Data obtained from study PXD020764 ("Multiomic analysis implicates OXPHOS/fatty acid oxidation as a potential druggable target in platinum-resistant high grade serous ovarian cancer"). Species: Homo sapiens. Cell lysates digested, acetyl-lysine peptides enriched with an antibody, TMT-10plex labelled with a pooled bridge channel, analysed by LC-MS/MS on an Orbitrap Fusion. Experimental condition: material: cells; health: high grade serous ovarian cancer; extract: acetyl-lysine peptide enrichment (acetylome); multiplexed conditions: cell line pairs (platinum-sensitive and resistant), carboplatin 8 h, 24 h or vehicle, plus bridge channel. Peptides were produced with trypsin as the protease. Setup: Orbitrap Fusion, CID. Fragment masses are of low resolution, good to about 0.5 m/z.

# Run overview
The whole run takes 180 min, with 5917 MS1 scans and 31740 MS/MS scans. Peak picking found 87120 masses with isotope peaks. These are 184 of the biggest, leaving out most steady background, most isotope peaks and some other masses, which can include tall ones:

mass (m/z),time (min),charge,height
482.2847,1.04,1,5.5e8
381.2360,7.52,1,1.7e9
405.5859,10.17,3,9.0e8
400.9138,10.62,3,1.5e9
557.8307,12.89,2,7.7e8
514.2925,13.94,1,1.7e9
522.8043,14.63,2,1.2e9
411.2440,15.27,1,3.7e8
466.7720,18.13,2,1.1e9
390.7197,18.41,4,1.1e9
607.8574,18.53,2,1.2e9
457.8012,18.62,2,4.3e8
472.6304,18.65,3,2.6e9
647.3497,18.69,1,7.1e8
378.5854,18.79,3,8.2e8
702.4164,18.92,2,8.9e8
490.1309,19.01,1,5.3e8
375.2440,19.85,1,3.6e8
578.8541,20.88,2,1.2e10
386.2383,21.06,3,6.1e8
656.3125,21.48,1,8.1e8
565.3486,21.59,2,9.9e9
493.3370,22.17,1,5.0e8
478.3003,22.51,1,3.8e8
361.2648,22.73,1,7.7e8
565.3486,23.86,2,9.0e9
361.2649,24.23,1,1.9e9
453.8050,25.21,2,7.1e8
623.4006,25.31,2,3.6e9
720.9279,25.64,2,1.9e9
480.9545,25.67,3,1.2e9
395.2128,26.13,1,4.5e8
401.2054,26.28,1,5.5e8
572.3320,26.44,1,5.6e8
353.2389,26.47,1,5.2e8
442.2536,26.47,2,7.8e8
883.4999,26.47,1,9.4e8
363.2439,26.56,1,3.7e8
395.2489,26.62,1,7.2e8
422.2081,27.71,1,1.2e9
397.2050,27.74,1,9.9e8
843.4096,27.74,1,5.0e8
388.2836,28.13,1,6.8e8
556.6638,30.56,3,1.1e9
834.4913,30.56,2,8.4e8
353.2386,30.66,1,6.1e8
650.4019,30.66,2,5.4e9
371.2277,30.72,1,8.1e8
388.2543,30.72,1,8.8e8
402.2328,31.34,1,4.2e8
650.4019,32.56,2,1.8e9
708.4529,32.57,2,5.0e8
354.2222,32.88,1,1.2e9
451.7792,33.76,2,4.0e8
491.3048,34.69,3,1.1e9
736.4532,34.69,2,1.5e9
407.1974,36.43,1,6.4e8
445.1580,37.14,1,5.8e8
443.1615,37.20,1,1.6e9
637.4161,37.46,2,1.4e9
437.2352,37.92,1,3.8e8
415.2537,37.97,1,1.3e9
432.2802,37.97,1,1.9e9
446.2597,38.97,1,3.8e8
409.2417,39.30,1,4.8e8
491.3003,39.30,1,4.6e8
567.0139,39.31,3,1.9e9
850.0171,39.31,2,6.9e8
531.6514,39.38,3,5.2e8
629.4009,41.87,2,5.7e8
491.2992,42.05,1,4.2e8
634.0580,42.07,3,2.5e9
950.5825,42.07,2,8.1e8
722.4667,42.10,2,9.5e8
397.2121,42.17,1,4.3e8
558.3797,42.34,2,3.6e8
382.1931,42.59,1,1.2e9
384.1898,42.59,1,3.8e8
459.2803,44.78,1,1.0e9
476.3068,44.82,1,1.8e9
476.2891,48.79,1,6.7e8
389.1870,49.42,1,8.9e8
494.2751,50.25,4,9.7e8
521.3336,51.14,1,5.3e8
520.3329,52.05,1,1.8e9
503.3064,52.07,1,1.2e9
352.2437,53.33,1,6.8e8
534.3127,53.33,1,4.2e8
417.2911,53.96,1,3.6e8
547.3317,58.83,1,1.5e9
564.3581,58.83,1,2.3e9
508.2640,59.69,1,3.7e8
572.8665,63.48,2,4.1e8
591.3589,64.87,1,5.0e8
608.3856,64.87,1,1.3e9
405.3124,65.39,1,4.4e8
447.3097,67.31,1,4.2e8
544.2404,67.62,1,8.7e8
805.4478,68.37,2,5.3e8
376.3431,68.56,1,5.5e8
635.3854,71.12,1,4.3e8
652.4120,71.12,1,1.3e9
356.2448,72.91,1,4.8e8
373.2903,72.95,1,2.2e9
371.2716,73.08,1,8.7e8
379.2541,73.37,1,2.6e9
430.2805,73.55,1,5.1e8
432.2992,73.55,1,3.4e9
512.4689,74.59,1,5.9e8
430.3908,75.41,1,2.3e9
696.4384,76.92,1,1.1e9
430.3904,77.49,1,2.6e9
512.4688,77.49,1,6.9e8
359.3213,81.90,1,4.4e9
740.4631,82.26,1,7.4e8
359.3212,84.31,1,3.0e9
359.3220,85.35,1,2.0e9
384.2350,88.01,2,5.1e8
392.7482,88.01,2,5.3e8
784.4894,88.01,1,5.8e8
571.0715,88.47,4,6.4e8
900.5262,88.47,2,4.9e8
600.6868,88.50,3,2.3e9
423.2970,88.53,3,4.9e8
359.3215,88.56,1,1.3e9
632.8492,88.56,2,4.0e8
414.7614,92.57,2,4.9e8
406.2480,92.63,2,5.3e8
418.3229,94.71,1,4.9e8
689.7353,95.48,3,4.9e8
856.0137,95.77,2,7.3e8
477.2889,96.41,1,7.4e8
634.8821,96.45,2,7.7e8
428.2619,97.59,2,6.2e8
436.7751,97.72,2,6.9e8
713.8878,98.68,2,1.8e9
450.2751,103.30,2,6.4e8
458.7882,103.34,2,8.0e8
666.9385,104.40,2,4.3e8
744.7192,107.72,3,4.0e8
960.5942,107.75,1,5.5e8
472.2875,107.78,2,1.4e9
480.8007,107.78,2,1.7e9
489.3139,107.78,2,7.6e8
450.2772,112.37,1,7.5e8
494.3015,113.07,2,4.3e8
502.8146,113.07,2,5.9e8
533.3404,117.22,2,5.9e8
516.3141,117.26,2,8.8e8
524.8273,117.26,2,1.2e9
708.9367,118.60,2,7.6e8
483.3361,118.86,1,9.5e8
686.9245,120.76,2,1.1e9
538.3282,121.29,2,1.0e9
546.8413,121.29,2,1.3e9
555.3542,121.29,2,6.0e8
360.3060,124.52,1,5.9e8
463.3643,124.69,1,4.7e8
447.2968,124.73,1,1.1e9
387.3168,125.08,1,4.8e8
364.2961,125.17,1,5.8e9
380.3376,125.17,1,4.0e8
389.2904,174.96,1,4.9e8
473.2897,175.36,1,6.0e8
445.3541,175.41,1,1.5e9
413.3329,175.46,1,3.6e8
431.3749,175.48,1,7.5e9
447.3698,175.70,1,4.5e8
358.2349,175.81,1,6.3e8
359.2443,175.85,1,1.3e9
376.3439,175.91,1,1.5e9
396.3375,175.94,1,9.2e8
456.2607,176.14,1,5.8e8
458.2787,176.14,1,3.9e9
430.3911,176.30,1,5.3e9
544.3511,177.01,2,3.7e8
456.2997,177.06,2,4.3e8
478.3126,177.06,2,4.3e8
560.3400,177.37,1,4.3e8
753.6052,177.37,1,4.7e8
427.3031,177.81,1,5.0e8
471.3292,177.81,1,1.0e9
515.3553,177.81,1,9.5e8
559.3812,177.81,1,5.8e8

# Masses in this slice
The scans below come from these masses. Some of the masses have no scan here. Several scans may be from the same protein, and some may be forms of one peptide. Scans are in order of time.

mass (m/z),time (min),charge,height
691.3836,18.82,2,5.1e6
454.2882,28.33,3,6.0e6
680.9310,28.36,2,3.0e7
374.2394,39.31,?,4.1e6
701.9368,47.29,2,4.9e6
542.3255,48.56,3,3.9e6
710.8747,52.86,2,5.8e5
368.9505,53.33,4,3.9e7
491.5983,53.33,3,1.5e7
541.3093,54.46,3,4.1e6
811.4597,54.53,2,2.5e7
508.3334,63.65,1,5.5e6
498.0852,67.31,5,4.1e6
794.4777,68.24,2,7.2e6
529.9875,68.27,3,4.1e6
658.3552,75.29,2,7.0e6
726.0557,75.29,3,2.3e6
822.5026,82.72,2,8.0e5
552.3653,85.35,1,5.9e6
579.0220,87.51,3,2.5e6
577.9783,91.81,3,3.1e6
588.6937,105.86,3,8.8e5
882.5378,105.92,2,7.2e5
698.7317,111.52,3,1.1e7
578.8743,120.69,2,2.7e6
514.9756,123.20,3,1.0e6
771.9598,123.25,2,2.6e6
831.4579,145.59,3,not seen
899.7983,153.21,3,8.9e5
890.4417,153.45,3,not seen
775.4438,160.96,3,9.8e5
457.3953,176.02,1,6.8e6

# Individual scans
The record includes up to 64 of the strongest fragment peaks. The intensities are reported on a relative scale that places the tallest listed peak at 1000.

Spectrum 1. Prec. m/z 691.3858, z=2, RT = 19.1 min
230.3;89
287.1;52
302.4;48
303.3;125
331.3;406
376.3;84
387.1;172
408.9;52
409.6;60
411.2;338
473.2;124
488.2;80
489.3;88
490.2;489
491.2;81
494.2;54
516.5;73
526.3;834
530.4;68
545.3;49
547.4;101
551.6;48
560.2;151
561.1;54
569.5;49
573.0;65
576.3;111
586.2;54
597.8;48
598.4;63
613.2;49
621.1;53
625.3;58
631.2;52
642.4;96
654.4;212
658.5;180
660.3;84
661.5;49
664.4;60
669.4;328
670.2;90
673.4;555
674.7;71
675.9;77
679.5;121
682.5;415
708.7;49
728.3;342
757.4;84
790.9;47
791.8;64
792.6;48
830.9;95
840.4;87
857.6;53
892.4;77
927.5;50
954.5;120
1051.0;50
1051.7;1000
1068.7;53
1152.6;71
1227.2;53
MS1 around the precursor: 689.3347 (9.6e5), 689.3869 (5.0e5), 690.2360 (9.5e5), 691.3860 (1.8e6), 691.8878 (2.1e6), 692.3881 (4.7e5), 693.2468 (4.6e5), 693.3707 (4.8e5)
Peak labels:
  303.3 y2 or a1
  331.3 b1
  473.2 y3
  526.3 y9 2+ or y4-H2O
  654.4 b4
  682.5 p-H2O 2+
  728.3 y6
  840.4 y7-NH3
  857.6 y7
  954.5 y8
  1051.7 y9
Top hit: (+229.16)-TPPEPSAK(+42.01)QR [high]
Source protein: Peroxisome proliferator-activated receptor gamma coactivator-related protein 1 (PPRC1, Q5VV67)

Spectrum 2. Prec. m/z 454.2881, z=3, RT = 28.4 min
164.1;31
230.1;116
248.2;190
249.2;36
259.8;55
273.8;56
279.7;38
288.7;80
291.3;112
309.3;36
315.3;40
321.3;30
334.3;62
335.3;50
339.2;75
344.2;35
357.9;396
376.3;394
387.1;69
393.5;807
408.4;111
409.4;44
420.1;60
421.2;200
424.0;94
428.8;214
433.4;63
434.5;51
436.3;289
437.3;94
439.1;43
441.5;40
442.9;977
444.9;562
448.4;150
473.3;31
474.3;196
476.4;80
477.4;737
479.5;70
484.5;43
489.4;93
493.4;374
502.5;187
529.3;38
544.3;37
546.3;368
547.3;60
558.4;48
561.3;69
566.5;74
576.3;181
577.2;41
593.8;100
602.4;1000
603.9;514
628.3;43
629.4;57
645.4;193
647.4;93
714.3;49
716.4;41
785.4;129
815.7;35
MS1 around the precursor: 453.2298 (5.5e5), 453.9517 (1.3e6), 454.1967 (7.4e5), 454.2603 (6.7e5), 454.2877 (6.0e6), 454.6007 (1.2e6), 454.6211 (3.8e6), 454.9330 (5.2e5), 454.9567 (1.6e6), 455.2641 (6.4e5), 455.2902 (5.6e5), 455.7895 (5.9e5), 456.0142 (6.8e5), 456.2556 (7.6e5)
Peak labels:
  376.3 y1
  408.4 b4 2+ or y5 2+
  448.4 p-H2O 3+
  489.4 y2
  493.4 b6 2+
  546.3 y3 or b2
  645.4 b3
  716.4 y4
Top hit: (+229.16)-RC(+57.02)VK(+42.01)GLK(+229.16) [fairly high]; else (+229.16)-RC(+57.02)VNLLK(+229.16) [very low]
Another sequence also explains some of the peaks.
Source protein: Scaffold attachment factor B2 (SAFB2, Q14151)

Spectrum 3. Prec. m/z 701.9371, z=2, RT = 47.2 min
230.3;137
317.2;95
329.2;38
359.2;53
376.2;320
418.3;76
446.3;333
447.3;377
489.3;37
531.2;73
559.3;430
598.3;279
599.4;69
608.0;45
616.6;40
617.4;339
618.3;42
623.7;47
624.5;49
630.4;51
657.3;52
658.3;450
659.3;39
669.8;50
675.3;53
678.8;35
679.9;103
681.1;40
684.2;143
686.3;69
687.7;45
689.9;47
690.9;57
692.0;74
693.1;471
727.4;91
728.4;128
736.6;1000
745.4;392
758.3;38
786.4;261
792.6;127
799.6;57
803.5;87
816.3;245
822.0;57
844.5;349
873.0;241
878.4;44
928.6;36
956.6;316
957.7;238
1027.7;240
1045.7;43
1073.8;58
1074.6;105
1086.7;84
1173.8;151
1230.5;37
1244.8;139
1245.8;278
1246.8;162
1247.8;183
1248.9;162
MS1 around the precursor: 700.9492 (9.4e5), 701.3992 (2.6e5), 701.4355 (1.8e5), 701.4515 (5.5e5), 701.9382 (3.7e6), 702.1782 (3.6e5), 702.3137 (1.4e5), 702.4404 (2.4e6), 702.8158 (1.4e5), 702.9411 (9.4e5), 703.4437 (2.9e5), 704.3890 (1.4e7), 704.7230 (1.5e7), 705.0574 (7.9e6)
Peak labels:
  317.2 b1
  359.2 y1-NH3
  376.2 y1
  418.3 a2
  446.3 b2
  447.3 y2
  531.2 a3
  559.3 b3
  617.4 y3
  618.3 y3 iso1
  630.4 a4
  658.3 b4
  659.3 b4 iso1
  693.1 p-H2O 2+
  728.4 y4-NH3
  745.4 y4
  786.4 b5
  844.5 y5
  928.6 a6
  956.6 b6
  957.7 y6
  1027.7 b7
  1086.7 y7
Top hit: (+229.16)-SELVQK(+42.01)AK(+229.16) [high]
Source protein: 14-3-3 protein beta/alpha (YWHAB, P31946)

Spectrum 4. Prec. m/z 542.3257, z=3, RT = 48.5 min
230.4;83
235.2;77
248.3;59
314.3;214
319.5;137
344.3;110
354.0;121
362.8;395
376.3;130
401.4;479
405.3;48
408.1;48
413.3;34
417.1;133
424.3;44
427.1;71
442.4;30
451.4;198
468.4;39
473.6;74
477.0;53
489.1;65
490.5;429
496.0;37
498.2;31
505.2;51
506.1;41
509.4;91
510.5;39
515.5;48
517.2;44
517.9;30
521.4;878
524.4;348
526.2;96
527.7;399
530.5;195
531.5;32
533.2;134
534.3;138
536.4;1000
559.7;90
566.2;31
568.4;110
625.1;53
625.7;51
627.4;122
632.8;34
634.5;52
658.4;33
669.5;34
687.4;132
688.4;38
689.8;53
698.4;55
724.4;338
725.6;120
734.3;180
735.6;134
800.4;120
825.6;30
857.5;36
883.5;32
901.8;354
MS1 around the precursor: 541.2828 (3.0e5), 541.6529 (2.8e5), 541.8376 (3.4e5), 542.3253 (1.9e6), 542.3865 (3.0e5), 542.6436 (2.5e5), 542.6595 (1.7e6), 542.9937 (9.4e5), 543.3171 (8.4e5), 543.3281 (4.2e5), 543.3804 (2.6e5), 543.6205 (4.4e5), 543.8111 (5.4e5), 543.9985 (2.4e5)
Peak labels:
  314.3 y3 2+
  344.3 b4 2+
  362.8 y4 2+
  376.3 y1
  413.3 y5 2+
  451.4 b6 2+
  490.5 y2
  536.4 p-H2O 3+
  568.4 b8 2+
  627.4 y3
  669.5 b4-H2O
  687.4 b4
  688.4 b4 iso1
  724.4 y4
  800.4 b5
  883.5 b6-H2O
Top hit: (+229.16)-MGVK(+42.01)LTPHNK(+229.16) [high]
Source protein: Pyrroline-5-carboxylate reductase 1, mitochondrial (PYCR1, P32322)

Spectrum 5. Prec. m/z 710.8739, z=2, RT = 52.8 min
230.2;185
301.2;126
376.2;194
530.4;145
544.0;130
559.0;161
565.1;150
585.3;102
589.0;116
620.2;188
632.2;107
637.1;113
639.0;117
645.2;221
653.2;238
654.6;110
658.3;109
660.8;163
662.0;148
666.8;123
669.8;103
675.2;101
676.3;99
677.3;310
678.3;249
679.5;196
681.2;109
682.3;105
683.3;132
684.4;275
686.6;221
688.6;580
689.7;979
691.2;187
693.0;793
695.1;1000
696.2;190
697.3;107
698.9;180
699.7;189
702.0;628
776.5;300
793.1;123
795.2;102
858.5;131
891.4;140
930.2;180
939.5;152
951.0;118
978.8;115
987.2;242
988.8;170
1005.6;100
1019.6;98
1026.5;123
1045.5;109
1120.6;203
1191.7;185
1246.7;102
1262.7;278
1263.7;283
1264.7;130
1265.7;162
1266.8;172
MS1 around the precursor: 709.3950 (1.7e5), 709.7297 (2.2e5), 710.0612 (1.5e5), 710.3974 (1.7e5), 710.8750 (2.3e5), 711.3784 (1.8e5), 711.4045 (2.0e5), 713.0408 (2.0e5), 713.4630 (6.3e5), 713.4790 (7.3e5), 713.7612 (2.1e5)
Peak labels:
  301.2 b1
  530.4 b3
  645.2 y5
  677.3 b4
  702.0 p-H2O 2+
  776.5 b5
  891.4 y7
  939.5 b6
  1019.6 y8
  1026.5 b7
  1120.6 y9
  1246.7 b9
Top hit: (+229.16)-ATQFVYSYGR [high]
Source protein: Transcriptional repressor NF-X1 (NFX1, Q12986)

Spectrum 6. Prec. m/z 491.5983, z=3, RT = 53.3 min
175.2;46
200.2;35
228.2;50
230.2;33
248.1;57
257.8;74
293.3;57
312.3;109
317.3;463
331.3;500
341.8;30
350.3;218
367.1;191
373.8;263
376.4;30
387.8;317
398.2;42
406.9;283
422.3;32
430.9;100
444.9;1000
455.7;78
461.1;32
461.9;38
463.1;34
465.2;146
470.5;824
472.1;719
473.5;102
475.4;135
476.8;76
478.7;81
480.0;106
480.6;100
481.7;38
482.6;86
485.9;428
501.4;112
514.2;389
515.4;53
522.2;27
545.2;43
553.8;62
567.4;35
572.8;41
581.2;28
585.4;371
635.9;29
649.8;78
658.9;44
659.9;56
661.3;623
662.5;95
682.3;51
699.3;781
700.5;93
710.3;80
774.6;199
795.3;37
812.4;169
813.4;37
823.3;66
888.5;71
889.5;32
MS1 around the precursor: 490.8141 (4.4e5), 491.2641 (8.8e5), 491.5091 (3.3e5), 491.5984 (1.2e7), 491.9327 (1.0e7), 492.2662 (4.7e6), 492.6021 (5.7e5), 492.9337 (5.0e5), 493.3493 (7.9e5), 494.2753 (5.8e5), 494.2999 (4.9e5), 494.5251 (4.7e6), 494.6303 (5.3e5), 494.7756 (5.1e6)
Peak labels:
  175.2 y1
  293.3 y4 2+
  312.3 y2
  331.3 b3 2+
  350.3 y5 2+
  367.1 b1
  387.8 b4 2+
  406.9 y6 2+
  444.9 b5 2+
  472.1 y3
  480.0 y7 2+
  485.9 p-H2O 3+
  501.4 b6 2+
  514.2 b2
  515.4 b2 iso1
  553.8 y8 2+
  649.8 b8 2+
  661.3 b3
  662.5 b3 iso1
  682.3 y5-NH3
  699.3 y5
  700.5 y5 iso1
  795.3 y6-NH3
  812.4 y6
  813.4 y6 iso1
  888.5 b5
  889.5 b5 iso1
Top hit: (+229.16)-HFFINIC(+57.02)HR [high]
Source protein: Cation-independent mannose-6-phosphate receptor (IGF2R, P11717)

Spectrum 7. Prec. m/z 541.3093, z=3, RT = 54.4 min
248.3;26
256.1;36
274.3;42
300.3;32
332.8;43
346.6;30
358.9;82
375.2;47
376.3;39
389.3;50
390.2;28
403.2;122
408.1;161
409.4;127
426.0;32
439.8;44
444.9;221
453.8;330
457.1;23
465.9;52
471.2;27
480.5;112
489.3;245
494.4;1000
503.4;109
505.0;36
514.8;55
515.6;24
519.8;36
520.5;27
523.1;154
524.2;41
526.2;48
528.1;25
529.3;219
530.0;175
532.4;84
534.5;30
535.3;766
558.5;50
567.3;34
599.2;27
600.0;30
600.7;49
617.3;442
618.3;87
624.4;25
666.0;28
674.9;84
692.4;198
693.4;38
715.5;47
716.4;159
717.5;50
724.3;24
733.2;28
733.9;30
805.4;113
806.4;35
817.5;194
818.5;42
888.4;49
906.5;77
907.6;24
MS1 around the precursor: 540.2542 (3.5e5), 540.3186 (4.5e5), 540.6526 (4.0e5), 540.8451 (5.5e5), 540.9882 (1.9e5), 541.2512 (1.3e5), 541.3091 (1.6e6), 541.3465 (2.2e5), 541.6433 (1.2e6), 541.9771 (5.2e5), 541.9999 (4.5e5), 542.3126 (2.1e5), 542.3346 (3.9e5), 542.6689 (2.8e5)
Peak labels:
  358.9 y6 2+
  375.2 y3
  403.2 b4 2+
  409.4 y7 2+
  444.9 b5-H2O 2+
  453.8 b5 2+
  465.9 y8 2+
  471.2 y4-H2O
  489.3 y4
  494.4 b6-H2O 2+
  503.4 b6 2+
  529.3 b2
  535.3 p-H2O 3+
  567.3 b7 2+
  617.3 y5
  618.3 y5 iso1
  674.9 b9 2+
  692.4 b3
  693.4 b3 iso1
  716.4 y6
  717.5 y6 iso1
  805.4 b4
  806.4 b4 iso1
  817.5 y7
  818.5 y7 iso1
  906.5 b5
  907.6 b5 iso1
Top hit: (+229.16)-EK(+42.01)YLTVQNTVR [high]
Source protein: Acyl-coenzyme A thioesterase 9, mitochondrial (ACOT9, Q9Y305)

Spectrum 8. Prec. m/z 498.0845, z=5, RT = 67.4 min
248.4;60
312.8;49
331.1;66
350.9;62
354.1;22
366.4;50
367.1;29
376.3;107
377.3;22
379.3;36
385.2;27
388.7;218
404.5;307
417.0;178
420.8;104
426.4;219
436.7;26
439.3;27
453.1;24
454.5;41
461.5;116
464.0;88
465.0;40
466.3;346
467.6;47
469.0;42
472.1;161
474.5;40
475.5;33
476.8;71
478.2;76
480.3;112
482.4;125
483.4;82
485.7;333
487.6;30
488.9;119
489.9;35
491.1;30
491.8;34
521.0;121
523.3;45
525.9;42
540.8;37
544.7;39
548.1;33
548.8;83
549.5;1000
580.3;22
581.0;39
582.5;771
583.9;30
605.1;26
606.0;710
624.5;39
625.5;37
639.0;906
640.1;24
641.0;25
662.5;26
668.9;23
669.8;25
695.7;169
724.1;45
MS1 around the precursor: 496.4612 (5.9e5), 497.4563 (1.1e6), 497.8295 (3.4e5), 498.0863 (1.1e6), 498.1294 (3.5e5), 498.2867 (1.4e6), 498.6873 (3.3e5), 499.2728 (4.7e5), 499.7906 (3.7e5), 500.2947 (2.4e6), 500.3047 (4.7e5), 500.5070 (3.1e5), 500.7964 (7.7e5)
Peak labels:
  376.3 y1
  377.3 y1 iso1
  404.5 y9 3+
  426.4 b9 3+
  480.3 b2
  521.0 y7 2+
  549.5 y8 2+
  582.5 b8 2+
  606.0 y9 2+
  639.0 b9 2+
  695.7 b10 2+
Top hit: (+229.16)-HLATHFNLLIGAEAQHQK(+229.16) [high]
Source protein: Liprin-beta-1 (PPFIBP1, Q86W92)

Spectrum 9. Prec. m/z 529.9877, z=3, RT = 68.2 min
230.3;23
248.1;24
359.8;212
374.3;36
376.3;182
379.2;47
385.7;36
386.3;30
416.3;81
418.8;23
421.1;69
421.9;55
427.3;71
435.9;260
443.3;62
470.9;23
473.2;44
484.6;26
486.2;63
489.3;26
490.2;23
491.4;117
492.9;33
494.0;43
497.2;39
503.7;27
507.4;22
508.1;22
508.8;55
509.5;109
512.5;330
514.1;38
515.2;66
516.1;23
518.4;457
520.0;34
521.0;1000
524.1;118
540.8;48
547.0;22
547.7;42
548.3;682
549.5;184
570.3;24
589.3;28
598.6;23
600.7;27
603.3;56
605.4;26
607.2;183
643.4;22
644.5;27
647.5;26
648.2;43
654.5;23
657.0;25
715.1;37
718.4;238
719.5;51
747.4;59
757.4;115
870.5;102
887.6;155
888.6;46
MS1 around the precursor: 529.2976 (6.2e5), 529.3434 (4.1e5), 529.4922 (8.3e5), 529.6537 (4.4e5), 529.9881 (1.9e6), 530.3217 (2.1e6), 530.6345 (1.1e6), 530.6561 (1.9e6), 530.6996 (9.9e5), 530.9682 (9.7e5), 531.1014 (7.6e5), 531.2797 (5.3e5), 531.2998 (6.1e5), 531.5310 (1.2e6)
Peak labels:
  359.8 y4 2+
  376.3 y1
  416.3 b2 or y5 2+
  435.9 b6 2+
  491.4 y2
  521.0 b7 2+
  524.1 p-H2O 3+
  548.3 y3
  607.2 b9 2+
  643.4 b4
  718.4 y4
  719.5 y4 iso1
  757.4 b5
  870.5 b6
Top hit: (+229.16)-SVLNNLK(+42.01)GDK(+229.16) [high]
Source protein: General transcription factor IIE subunit 1 (GTF2E1, P29083)

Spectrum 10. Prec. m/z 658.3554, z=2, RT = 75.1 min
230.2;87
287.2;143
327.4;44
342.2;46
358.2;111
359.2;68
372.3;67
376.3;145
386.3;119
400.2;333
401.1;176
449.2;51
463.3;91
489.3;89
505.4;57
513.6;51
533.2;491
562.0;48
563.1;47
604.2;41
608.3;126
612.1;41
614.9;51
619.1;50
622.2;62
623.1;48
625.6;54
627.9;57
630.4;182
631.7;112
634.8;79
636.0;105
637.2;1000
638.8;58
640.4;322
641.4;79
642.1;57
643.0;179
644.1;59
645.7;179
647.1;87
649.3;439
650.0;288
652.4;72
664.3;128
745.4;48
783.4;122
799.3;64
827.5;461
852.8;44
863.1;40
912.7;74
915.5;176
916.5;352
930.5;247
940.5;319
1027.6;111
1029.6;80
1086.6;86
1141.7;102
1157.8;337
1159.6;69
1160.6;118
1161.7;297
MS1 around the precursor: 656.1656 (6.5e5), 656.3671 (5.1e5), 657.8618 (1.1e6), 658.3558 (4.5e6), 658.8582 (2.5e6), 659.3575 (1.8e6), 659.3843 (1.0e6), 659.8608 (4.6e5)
Peak labels:
  287.2 b1
  358.2 a2 or y3-H2O
  376.3 y3
  386.3 b2
  489.3 y4
  505.4 a3
  533.2 b3
  649.3 p-H2O 2+
  652.4 y5
  664.3 b4
  783.4 y6
  827.5 b5
  930.5 y7
  940.5 b6
  1027.6 b7
  1029.6 y8
  1141.7 b8
Top hit: (+229.16)-GVFMYISNR [high]
Source protein: Procollagen-lysine,2-oxoglutarate 5-dioxygenase 2 (PLOD2, O00469)

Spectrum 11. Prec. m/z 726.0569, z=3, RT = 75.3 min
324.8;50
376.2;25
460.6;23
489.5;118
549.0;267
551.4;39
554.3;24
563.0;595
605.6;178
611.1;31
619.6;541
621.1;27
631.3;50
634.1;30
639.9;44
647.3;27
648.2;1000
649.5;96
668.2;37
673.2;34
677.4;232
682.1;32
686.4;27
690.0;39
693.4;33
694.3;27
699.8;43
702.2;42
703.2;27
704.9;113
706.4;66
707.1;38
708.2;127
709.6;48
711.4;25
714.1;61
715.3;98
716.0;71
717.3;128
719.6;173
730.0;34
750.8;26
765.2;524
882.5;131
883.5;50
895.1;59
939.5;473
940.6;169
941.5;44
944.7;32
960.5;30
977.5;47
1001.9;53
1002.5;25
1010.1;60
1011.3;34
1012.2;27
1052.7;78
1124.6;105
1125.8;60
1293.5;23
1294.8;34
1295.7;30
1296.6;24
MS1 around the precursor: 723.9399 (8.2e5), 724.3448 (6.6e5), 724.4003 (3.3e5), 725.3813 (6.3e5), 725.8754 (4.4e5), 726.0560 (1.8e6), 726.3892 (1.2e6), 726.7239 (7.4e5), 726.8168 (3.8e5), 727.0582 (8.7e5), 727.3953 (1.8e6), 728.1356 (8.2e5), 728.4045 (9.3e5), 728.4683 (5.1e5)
Peak labels:
  489.5 b7 2+
  551.4 y4
  563.0 b8 2+
  619.6 b9 2+
  631.3 y5-NH3
  648.2 y5 or b10 2+
  719.6 y6
  765.2 b12 2+
  882.5 y7
  883.5 y7 iso1
  895.1 b14 2+
  939.5 y8
  940.6 y8 iso1
  944.7 b15 2+
  960.5 b7-NH3
  977.5 b7
  1052.7 y9
  1124.6 b8
  1125.8 b8 iso1
  1294.8 b10
  1295.7 b10 iso1
Top hit: (+229.16)-RYLNSGGFIGYAPYVNR [high]
Source protein: Procollagen-lysine,2-oxoglutarate 5-dioxygenase 2 (PLOD2, O00469)

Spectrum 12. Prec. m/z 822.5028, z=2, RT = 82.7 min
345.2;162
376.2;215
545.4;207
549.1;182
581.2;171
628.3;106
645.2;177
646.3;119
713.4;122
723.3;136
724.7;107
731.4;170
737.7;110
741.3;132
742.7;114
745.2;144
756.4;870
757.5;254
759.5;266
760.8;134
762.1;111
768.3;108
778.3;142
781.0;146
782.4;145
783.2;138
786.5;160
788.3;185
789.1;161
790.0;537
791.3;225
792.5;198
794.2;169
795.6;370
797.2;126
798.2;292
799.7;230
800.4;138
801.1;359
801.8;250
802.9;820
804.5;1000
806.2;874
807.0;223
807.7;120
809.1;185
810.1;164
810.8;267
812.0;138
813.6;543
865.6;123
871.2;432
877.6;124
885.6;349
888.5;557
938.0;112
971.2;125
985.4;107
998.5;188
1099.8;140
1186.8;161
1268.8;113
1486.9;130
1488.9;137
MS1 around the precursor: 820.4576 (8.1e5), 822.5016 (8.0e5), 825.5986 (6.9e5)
Peak labels:
  345.2 b1
  376.2 y1
  545.4 b3
  628.3 b4-H2O
  741.3 b5-H2O
  756.4 y4
  757.5 y4 iso1
  759.5 b5
  813.6 p-H2O 2+
  885.6 y5
  888.5 b6
  985.4 b7
  998.5 y6
  1099.8 y7
  1186.8 y8
  1268.8 b9
Top hit: (+229.16)-DLSTIEPLK(+42.01)K(+229.16) [fairly high]; else (+229.16)-DISTLEPLK(+42.01)K(+229.16) [very low]
These differ only by I and L, which have the same mass.
Source protein: Acidic leucine-rich nuclear phosphoprotein 32 family member A (ANP32A, P39687) (or a close relative)

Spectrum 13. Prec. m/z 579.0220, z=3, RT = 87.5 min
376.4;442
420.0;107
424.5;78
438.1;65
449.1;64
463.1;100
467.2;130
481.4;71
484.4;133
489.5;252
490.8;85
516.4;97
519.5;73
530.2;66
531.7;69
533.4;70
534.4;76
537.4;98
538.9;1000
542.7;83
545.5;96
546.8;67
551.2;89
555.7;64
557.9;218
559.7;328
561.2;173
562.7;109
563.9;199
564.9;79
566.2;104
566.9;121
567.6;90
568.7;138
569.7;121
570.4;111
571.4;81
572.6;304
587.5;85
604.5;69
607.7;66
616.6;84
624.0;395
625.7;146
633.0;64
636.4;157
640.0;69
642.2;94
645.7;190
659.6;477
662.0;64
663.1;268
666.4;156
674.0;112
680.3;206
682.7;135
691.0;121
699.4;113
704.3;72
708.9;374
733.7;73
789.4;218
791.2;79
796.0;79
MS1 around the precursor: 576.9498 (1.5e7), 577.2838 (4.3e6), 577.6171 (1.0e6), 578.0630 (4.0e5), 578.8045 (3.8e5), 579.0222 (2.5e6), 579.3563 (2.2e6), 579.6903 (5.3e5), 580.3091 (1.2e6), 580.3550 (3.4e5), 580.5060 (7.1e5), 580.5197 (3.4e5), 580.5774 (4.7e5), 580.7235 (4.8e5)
Peak labels:
  376.4 y1
  481.4 b6 2+
  484.4 b2-NH3
  489.5 y2
  538.9 b7 2+
  624.0 b8 2+
  659.6 y3
Top hit: (+229.16)-RDILSFDK(+42.01)IK(+229.16) [high]
Source protein: Scaffold attachment factor B2 (SAFB2, Q14151)

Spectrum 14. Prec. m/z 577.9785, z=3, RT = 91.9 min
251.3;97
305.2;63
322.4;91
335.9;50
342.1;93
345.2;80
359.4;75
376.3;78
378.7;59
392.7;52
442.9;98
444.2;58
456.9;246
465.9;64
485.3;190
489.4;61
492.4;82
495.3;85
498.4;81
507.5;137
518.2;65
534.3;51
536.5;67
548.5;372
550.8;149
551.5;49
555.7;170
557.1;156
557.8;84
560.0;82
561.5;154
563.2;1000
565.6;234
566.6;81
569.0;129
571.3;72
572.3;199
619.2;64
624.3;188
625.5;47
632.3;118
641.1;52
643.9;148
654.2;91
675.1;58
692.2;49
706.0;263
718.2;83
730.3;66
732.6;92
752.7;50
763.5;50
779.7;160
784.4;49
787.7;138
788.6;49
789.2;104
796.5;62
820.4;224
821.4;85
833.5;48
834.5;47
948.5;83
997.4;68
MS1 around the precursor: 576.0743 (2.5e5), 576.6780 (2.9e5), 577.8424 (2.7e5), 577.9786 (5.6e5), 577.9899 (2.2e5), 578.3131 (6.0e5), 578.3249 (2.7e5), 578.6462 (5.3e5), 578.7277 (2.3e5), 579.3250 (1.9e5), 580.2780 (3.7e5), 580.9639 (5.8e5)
Peak labels:
  251.3 b2 2+
  305.2 y2-NH3
  392.7 b5 2+
  456.9 b6 2+
  485.3 y3 or b7 2+
  550.8 b8 2+
  572.3 b3
  624.3 b9 2+
  632.3 y4
  706.0 b10 2+
  779.7 b11 2+
  784.4 b5
  820.4 y6
  821.4 y6 iso1
  948.5 y7
Top hit: (+229.16)-RDAVLQGMFYFR [high]
Source protein: Glutamate--cysteine ligase catalytic subunit (GCLC, P48506)

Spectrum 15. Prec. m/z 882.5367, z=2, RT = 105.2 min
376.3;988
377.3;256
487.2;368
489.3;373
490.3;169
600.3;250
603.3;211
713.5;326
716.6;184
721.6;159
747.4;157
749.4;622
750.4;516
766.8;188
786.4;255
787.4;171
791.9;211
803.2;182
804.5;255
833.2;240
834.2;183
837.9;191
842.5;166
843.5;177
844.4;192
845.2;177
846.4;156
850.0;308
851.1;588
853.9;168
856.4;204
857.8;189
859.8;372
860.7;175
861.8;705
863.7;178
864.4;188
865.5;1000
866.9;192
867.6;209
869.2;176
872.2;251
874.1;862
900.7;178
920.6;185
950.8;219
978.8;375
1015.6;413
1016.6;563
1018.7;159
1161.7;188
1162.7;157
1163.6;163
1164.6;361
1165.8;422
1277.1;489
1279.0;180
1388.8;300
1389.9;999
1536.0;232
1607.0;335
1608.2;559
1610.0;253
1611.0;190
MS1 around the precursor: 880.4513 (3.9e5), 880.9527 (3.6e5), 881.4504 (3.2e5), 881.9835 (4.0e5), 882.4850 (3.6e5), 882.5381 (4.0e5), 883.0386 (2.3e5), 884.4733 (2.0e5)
Peak labels:
  376.3 y1
  377.3 y1 iso1
  487.2 b2
  489.3 y2
  600.3 b3
  749.4 y4
  786.4 b5
  864.4 y5
  1015.6 b7
  1164.6 y8
  1388.8 b10
Top hit: (+229.16)-SK(+42.01)ISVNDFIIK(+229.16) [high]
Source protein: Dihydrolipoyllysine-residue acetyltransferase component of pyruvate dehydrogenase complex, mitochondrial (DLAT, P10515)

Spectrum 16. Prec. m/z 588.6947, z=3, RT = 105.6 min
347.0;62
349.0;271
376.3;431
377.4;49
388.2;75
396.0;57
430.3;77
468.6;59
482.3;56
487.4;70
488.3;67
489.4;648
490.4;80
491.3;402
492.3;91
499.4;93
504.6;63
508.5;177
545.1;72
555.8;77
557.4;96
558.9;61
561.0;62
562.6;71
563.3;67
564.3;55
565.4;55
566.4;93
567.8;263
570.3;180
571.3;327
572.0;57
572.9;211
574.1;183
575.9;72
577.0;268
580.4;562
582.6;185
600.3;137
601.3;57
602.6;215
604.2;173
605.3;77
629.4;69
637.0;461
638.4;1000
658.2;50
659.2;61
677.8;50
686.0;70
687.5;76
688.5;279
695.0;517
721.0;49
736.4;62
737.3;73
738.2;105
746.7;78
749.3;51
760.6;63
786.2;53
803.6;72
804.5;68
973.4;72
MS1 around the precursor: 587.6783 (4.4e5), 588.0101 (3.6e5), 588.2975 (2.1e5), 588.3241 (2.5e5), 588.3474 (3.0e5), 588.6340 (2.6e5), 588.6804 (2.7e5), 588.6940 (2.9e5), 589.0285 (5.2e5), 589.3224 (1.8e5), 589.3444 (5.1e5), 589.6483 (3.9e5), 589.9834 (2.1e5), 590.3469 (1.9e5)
Same neutral mass as scan 15, in a different charge state and at about the same time. Recurring here: that scan's b2, b3, y1 and y2.
Peak labels:
  376.3 y1
  377.4 y1 iso1
  487.4 b2
  489.4 y2
  490.4 y2 iso1
  499.4 b7-H2O 2+
  508.5 b7 2+
  572.9 b8-H2O 2+
  600.3 b3
  601.3 b3 iso1
  602.6 y3
  638.4 b9 2+
  687.5 b4
  695.0 b10 2+
Top hit: (+229.16)-SK(+42.01)ISVNDFIIK(+229.16) [fairly high]
Source protein: Dihydrolipoyllysine-residue acetyltransferase component of pyruvate dehydrogenase complex, mitochondrial (DLAT, P10515)

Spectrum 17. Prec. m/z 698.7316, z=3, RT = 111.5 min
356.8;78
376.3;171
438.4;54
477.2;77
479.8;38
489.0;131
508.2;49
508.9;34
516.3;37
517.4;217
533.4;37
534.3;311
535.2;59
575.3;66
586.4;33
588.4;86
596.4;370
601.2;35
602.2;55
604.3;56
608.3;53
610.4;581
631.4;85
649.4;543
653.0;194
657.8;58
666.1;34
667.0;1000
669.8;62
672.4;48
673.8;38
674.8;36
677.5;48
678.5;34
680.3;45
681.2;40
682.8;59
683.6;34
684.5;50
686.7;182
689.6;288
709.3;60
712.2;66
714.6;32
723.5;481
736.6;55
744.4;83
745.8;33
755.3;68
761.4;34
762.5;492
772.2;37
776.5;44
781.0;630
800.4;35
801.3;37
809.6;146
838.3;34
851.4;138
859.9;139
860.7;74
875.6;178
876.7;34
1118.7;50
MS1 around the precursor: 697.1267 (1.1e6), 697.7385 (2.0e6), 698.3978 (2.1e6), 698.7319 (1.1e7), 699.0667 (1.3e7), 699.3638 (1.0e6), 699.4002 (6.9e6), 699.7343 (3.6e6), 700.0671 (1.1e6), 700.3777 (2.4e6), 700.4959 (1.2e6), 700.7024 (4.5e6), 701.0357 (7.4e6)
Peak labels:
  376.3 y1
  489.0 b6 2+
  517.4 b7 2+
  534.3 y3
  535.2 y3 iso1
  610.4 y9 2+ or b8 2+
  631.4 y4-H2O
  649.4 y4
  667.0 b9 2+
  723.5 b10 2+
  762.5 y5
  781.0 b11 2+
  809.6 b12 2+
  859.9 b13 2+
  875.6 y6 or b5
  1118.7 y8
Top hit: (+229.16)-VFVHYTGWLLDGTK(+229.16) [high]
Source protein: Peptidyl-prolyl cis-trans isomerase FKBP4 (FKBP4, Q02790)

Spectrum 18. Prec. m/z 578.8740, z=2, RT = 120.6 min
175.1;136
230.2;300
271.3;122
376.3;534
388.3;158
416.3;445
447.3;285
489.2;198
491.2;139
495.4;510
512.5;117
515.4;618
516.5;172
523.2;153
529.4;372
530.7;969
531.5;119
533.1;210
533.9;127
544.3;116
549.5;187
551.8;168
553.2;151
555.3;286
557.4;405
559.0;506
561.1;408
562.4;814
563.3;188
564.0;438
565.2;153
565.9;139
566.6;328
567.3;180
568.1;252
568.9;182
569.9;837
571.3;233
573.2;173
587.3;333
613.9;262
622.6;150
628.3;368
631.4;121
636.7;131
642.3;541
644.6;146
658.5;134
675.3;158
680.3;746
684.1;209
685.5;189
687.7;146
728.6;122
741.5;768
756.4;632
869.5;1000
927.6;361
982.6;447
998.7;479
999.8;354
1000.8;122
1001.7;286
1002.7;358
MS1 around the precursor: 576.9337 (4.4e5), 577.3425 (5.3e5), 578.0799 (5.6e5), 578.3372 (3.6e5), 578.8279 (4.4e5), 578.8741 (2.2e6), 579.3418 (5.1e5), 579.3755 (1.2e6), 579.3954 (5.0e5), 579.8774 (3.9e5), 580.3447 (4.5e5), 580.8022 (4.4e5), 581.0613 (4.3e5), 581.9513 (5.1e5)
Peak labels:
  175.1 y1
  388.3 a1
  416.3 b1
  515.4 b2
  516.5 b2 iso1
  529.4 y5
  569.9 p-H2O 2+
  628.3 b3
  642.3 y6
  685.5 b4
  741.5 y7
  756.4 b5
  869.5 b6
  982.6 b7
Top hit: (+229.16)-WVLGALLR [high]
Source protein: G-rich sequence factor 1 (GRSF1, Q12849)

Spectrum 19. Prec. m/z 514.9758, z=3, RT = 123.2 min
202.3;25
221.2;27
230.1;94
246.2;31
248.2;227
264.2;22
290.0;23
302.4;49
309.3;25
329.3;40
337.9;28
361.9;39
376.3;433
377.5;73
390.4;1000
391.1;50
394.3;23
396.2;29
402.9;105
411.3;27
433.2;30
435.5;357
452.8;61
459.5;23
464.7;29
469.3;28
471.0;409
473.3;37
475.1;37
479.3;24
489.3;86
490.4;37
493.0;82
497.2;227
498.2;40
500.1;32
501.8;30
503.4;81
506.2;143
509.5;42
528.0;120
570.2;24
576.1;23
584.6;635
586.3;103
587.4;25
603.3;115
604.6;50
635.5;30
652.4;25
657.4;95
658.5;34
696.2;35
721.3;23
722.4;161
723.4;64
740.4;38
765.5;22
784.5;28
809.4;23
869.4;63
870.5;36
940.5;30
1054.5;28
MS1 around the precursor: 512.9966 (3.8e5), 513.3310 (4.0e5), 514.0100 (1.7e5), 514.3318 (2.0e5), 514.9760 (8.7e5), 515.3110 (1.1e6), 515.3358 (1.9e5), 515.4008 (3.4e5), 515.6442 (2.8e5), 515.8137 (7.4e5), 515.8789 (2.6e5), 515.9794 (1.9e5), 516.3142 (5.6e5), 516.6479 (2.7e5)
Peak labels:
  376.3 y1
  377.5 y1 iso1
  402.9 y5-NH3 2+
  411.3 y5 2+
  435.5 b5 2+
  471.0 b6 2+
  489.3 y2
  490.4 y2 iso1
  528.0 b7 2+
  584.6 b8 2+
  586.3 y3-NH3
  587.4 y3-NH3 iso1
  603.3 y3
  657.4 y4-NH3
  658.5 y4-NH3 iso1
  722.4 b4
  723.4 b4 iso1
  869.4 b5
  870.5 b5 iso1
  940.5 b6
  1054.5 b7
Top hit: (+229.16)-MTFLFANLK(+229.16) [high]
Source protein: TBC1 domain family member 9 (TBC1D9, Q6ZT07) (or a close relative)

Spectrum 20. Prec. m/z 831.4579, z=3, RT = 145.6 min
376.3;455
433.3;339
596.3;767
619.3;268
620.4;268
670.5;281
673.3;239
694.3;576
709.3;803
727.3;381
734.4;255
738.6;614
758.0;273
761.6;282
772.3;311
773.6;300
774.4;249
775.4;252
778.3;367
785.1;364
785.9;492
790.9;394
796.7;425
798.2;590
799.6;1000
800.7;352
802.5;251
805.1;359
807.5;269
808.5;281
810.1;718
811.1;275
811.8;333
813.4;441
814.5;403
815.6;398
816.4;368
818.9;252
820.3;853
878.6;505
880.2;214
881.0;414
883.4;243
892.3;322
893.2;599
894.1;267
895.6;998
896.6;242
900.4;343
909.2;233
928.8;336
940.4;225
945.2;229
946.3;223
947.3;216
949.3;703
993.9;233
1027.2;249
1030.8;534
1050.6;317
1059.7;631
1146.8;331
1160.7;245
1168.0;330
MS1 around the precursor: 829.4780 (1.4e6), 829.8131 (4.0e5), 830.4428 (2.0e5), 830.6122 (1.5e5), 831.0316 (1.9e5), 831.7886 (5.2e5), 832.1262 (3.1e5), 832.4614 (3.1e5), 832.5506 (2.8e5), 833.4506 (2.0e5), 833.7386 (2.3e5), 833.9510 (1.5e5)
Peak labels:
  376.3 y1
  433.3 y2
  596.3 y3
  673.3 b5
  709.3 y4
  799.6 b13 2+
  883.4 b14-H2O 2+
  892.3 b14 2+
  895.6 y5
  896.6 y5 iso1
  949.3 b15 2+
  1059.7 b8
  1146.8 y8
  1160.7 b9
Top hit: (+229.16)-TTAGLC(+57.02)LLTWGGHWLYGK(+229.16) [high]
Source protein: Acylglycerol kinase, mitochondrial (AGK, Q53H12)

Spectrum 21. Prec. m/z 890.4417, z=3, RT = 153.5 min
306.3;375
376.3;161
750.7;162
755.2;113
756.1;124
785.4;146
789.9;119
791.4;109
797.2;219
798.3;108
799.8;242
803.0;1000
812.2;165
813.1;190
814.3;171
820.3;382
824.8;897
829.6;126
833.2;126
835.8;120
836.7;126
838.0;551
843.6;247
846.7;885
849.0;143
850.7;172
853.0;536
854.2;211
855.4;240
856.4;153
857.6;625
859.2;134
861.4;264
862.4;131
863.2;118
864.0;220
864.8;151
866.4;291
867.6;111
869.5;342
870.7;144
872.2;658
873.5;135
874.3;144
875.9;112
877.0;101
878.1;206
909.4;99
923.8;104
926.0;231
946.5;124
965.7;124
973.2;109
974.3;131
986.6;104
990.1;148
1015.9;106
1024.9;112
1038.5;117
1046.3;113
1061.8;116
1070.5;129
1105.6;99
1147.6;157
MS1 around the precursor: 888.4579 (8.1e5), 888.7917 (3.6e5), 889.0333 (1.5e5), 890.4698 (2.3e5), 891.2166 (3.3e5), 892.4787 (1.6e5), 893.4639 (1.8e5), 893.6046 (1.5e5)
Peak labels: nothing assigned
Top hit: no peptide assigned

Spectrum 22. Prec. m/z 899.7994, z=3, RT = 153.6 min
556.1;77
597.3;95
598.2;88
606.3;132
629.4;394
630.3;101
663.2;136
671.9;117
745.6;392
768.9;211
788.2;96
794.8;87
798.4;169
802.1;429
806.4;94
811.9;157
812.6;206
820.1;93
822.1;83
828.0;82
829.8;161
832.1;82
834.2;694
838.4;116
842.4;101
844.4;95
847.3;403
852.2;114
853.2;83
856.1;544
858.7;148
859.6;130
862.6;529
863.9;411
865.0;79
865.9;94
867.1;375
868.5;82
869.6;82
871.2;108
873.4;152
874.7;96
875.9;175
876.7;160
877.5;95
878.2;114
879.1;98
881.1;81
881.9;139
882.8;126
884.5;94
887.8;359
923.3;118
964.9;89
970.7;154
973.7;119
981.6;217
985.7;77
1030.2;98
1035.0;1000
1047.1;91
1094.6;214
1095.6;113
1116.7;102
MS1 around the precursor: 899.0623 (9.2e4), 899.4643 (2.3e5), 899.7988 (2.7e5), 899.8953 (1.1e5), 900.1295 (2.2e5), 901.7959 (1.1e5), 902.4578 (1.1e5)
Peak labels: nothing assigned
Top hit: not identified

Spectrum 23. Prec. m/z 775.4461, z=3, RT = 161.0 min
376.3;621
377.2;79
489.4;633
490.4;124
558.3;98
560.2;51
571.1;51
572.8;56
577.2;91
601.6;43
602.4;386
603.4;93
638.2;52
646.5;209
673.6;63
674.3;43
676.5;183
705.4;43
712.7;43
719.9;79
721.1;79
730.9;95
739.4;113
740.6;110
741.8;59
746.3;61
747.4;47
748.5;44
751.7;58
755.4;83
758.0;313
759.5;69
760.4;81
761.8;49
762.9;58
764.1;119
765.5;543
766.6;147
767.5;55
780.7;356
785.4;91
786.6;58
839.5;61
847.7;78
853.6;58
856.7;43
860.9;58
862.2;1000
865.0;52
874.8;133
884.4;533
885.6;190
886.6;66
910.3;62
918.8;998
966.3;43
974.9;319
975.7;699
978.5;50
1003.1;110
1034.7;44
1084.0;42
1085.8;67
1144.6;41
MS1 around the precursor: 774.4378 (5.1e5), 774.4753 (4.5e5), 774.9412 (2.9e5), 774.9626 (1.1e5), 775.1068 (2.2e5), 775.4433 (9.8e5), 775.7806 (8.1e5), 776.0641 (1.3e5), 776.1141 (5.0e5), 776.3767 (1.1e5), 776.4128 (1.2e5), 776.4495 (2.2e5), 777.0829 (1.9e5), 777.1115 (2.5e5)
Peak labels:
  376.3 y1
  377.2 y1 iso1
  489.4 y2
  490.4 y2 iso1
  572.8 b8 2+
  602.4 y3
  603.4 y3 iso1
  730.9 b11 2+
  765.5 y4
  766.6 y4 iso1
  780.7 b12 2+
  785.4 b5
  786.6 b5 iso1
  862.2 b13 2+
  884.4 b6
  885.6 b6 iso1
  918.8 b14 2+
  974.9 b15 2+
  1144.6 b8
Top hit: (+229.16)-VGVWNVPYMANVYLIK(+229.16) [high]
Source protein: Procollagen-lysine,2-oxoglutarate 5-dioxygenase 2 (PLOD2, O00469)

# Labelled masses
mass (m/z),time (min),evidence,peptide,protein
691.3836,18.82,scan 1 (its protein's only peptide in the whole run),(+229.16)-TPPEPSAK(+42.01)QR,PPRC1 (rests on one peptide)
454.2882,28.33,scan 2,(+229.16)-RC(+57.02)VK(+42.01)GLK(+229.16),SAFB2
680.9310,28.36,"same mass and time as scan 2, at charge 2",(+229.16)-RC(+57.02)VK(+42.01)GLK(+229.16),SAFB2
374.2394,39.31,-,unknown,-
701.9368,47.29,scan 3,(+229.16)-SELVQK(+42.01)AK(+229.16),YWHAB
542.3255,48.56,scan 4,(+229.16)-MGVK(+42.01)LTPHNK(+229.16),PYCR1
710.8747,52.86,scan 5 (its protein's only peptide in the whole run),(+229.16)-ATQFVYSYGR,NFX1 (rests on one peptide)
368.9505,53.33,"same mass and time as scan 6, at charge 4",(+229.16)-HFFINIC(+57.02)HR,IGF2R
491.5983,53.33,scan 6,(+229.16)-HFFINIC(+57.02)HR,IGF2R
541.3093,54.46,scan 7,(+229.16)-EK(+42.01)YLTVQNTVR,ACOT9
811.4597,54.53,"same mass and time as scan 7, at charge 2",(+229.16)-EK(+42.01)YLTVQNTVR,ACOT9
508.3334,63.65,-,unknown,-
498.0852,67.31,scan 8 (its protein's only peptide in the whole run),(+229.16)-HLATHFNLLIGAEAQHQK(+229.16),PPFIBP1 (rests on one peptide)
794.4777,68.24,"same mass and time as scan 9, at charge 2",(+229.16)-SVLNNLK(+42.01)GDK(+229.16),GTF2E1
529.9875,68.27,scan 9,(+229.16)-SVLNNLK(+42.01)GDK(+229.16),GTF2E1
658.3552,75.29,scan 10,(+229.16)-GVFMYISNR,PLOD2
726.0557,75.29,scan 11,(+229.16)-RYLNSGGFIGYAPYVNR,PLOD2
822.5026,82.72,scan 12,(+229.16)-DLSTIEPLK(+42.01)K(+229.16),ANP32A (or a close relative)
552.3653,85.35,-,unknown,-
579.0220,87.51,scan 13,(+229.16)-RDILSFDK(+42.01)IK(+229.16),SAFB2
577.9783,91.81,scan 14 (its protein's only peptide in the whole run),(+229.16)-RDAVLQGMFYFR,GCLC (rests on one peptide)
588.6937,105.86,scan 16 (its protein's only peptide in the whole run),(+229.16)-SK(+42.01)ISVNDFIIK(+229.16),DLAT (rests on one peptide)
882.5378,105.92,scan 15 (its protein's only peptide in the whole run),(+229.16)-SK(+42.01)ISVNDFIIK(+229.16),DLAT (rests on one peptide)
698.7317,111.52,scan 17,(+229.16)-VFVHYTGWLLDGTK(+229.16),FKBP4
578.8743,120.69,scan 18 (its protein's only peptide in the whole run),(+229.16)-WVLGALLR,GRSF1 (rests on one peptide)
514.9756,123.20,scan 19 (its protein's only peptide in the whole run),(+229.16)-MTFLFANLK(+229.16),TBC1D9 (or a close relative) (rests on one peptide)
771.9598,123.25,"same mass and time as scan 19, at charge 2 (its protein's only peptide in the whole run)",(+229.16)-MTFLFANLK(+229.16),TBC1D9 (or a close relative) (rests on one peptide)
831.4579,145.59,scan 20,(+229.16)-TTAGLC(+57.02)LLTWGGHWLYGK(+229.16),AGK
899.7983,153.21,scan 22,unknown,-
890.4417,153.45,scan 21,unknown,-
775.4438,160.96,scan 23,(+229.16)-VGVWNVPYMANVYLIK(+229.16),PLOD2
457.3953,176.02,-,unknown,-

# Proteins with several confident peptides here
- Scans 2 and 13: 2 peptides of Scaffold attachment factor B2 (SAFB2, Q14151). These scans cover residues 88-94 and 609-618 of its 953 residues.
- Scans 10, 11 and 23: 3 peptides of Procollagen-lysine,2-oxoglutarate 5-dioxygenase 2 (PLOD2, O00469). These scans cover residues 162-178, 453-468 and 501-509 of its 737 residues.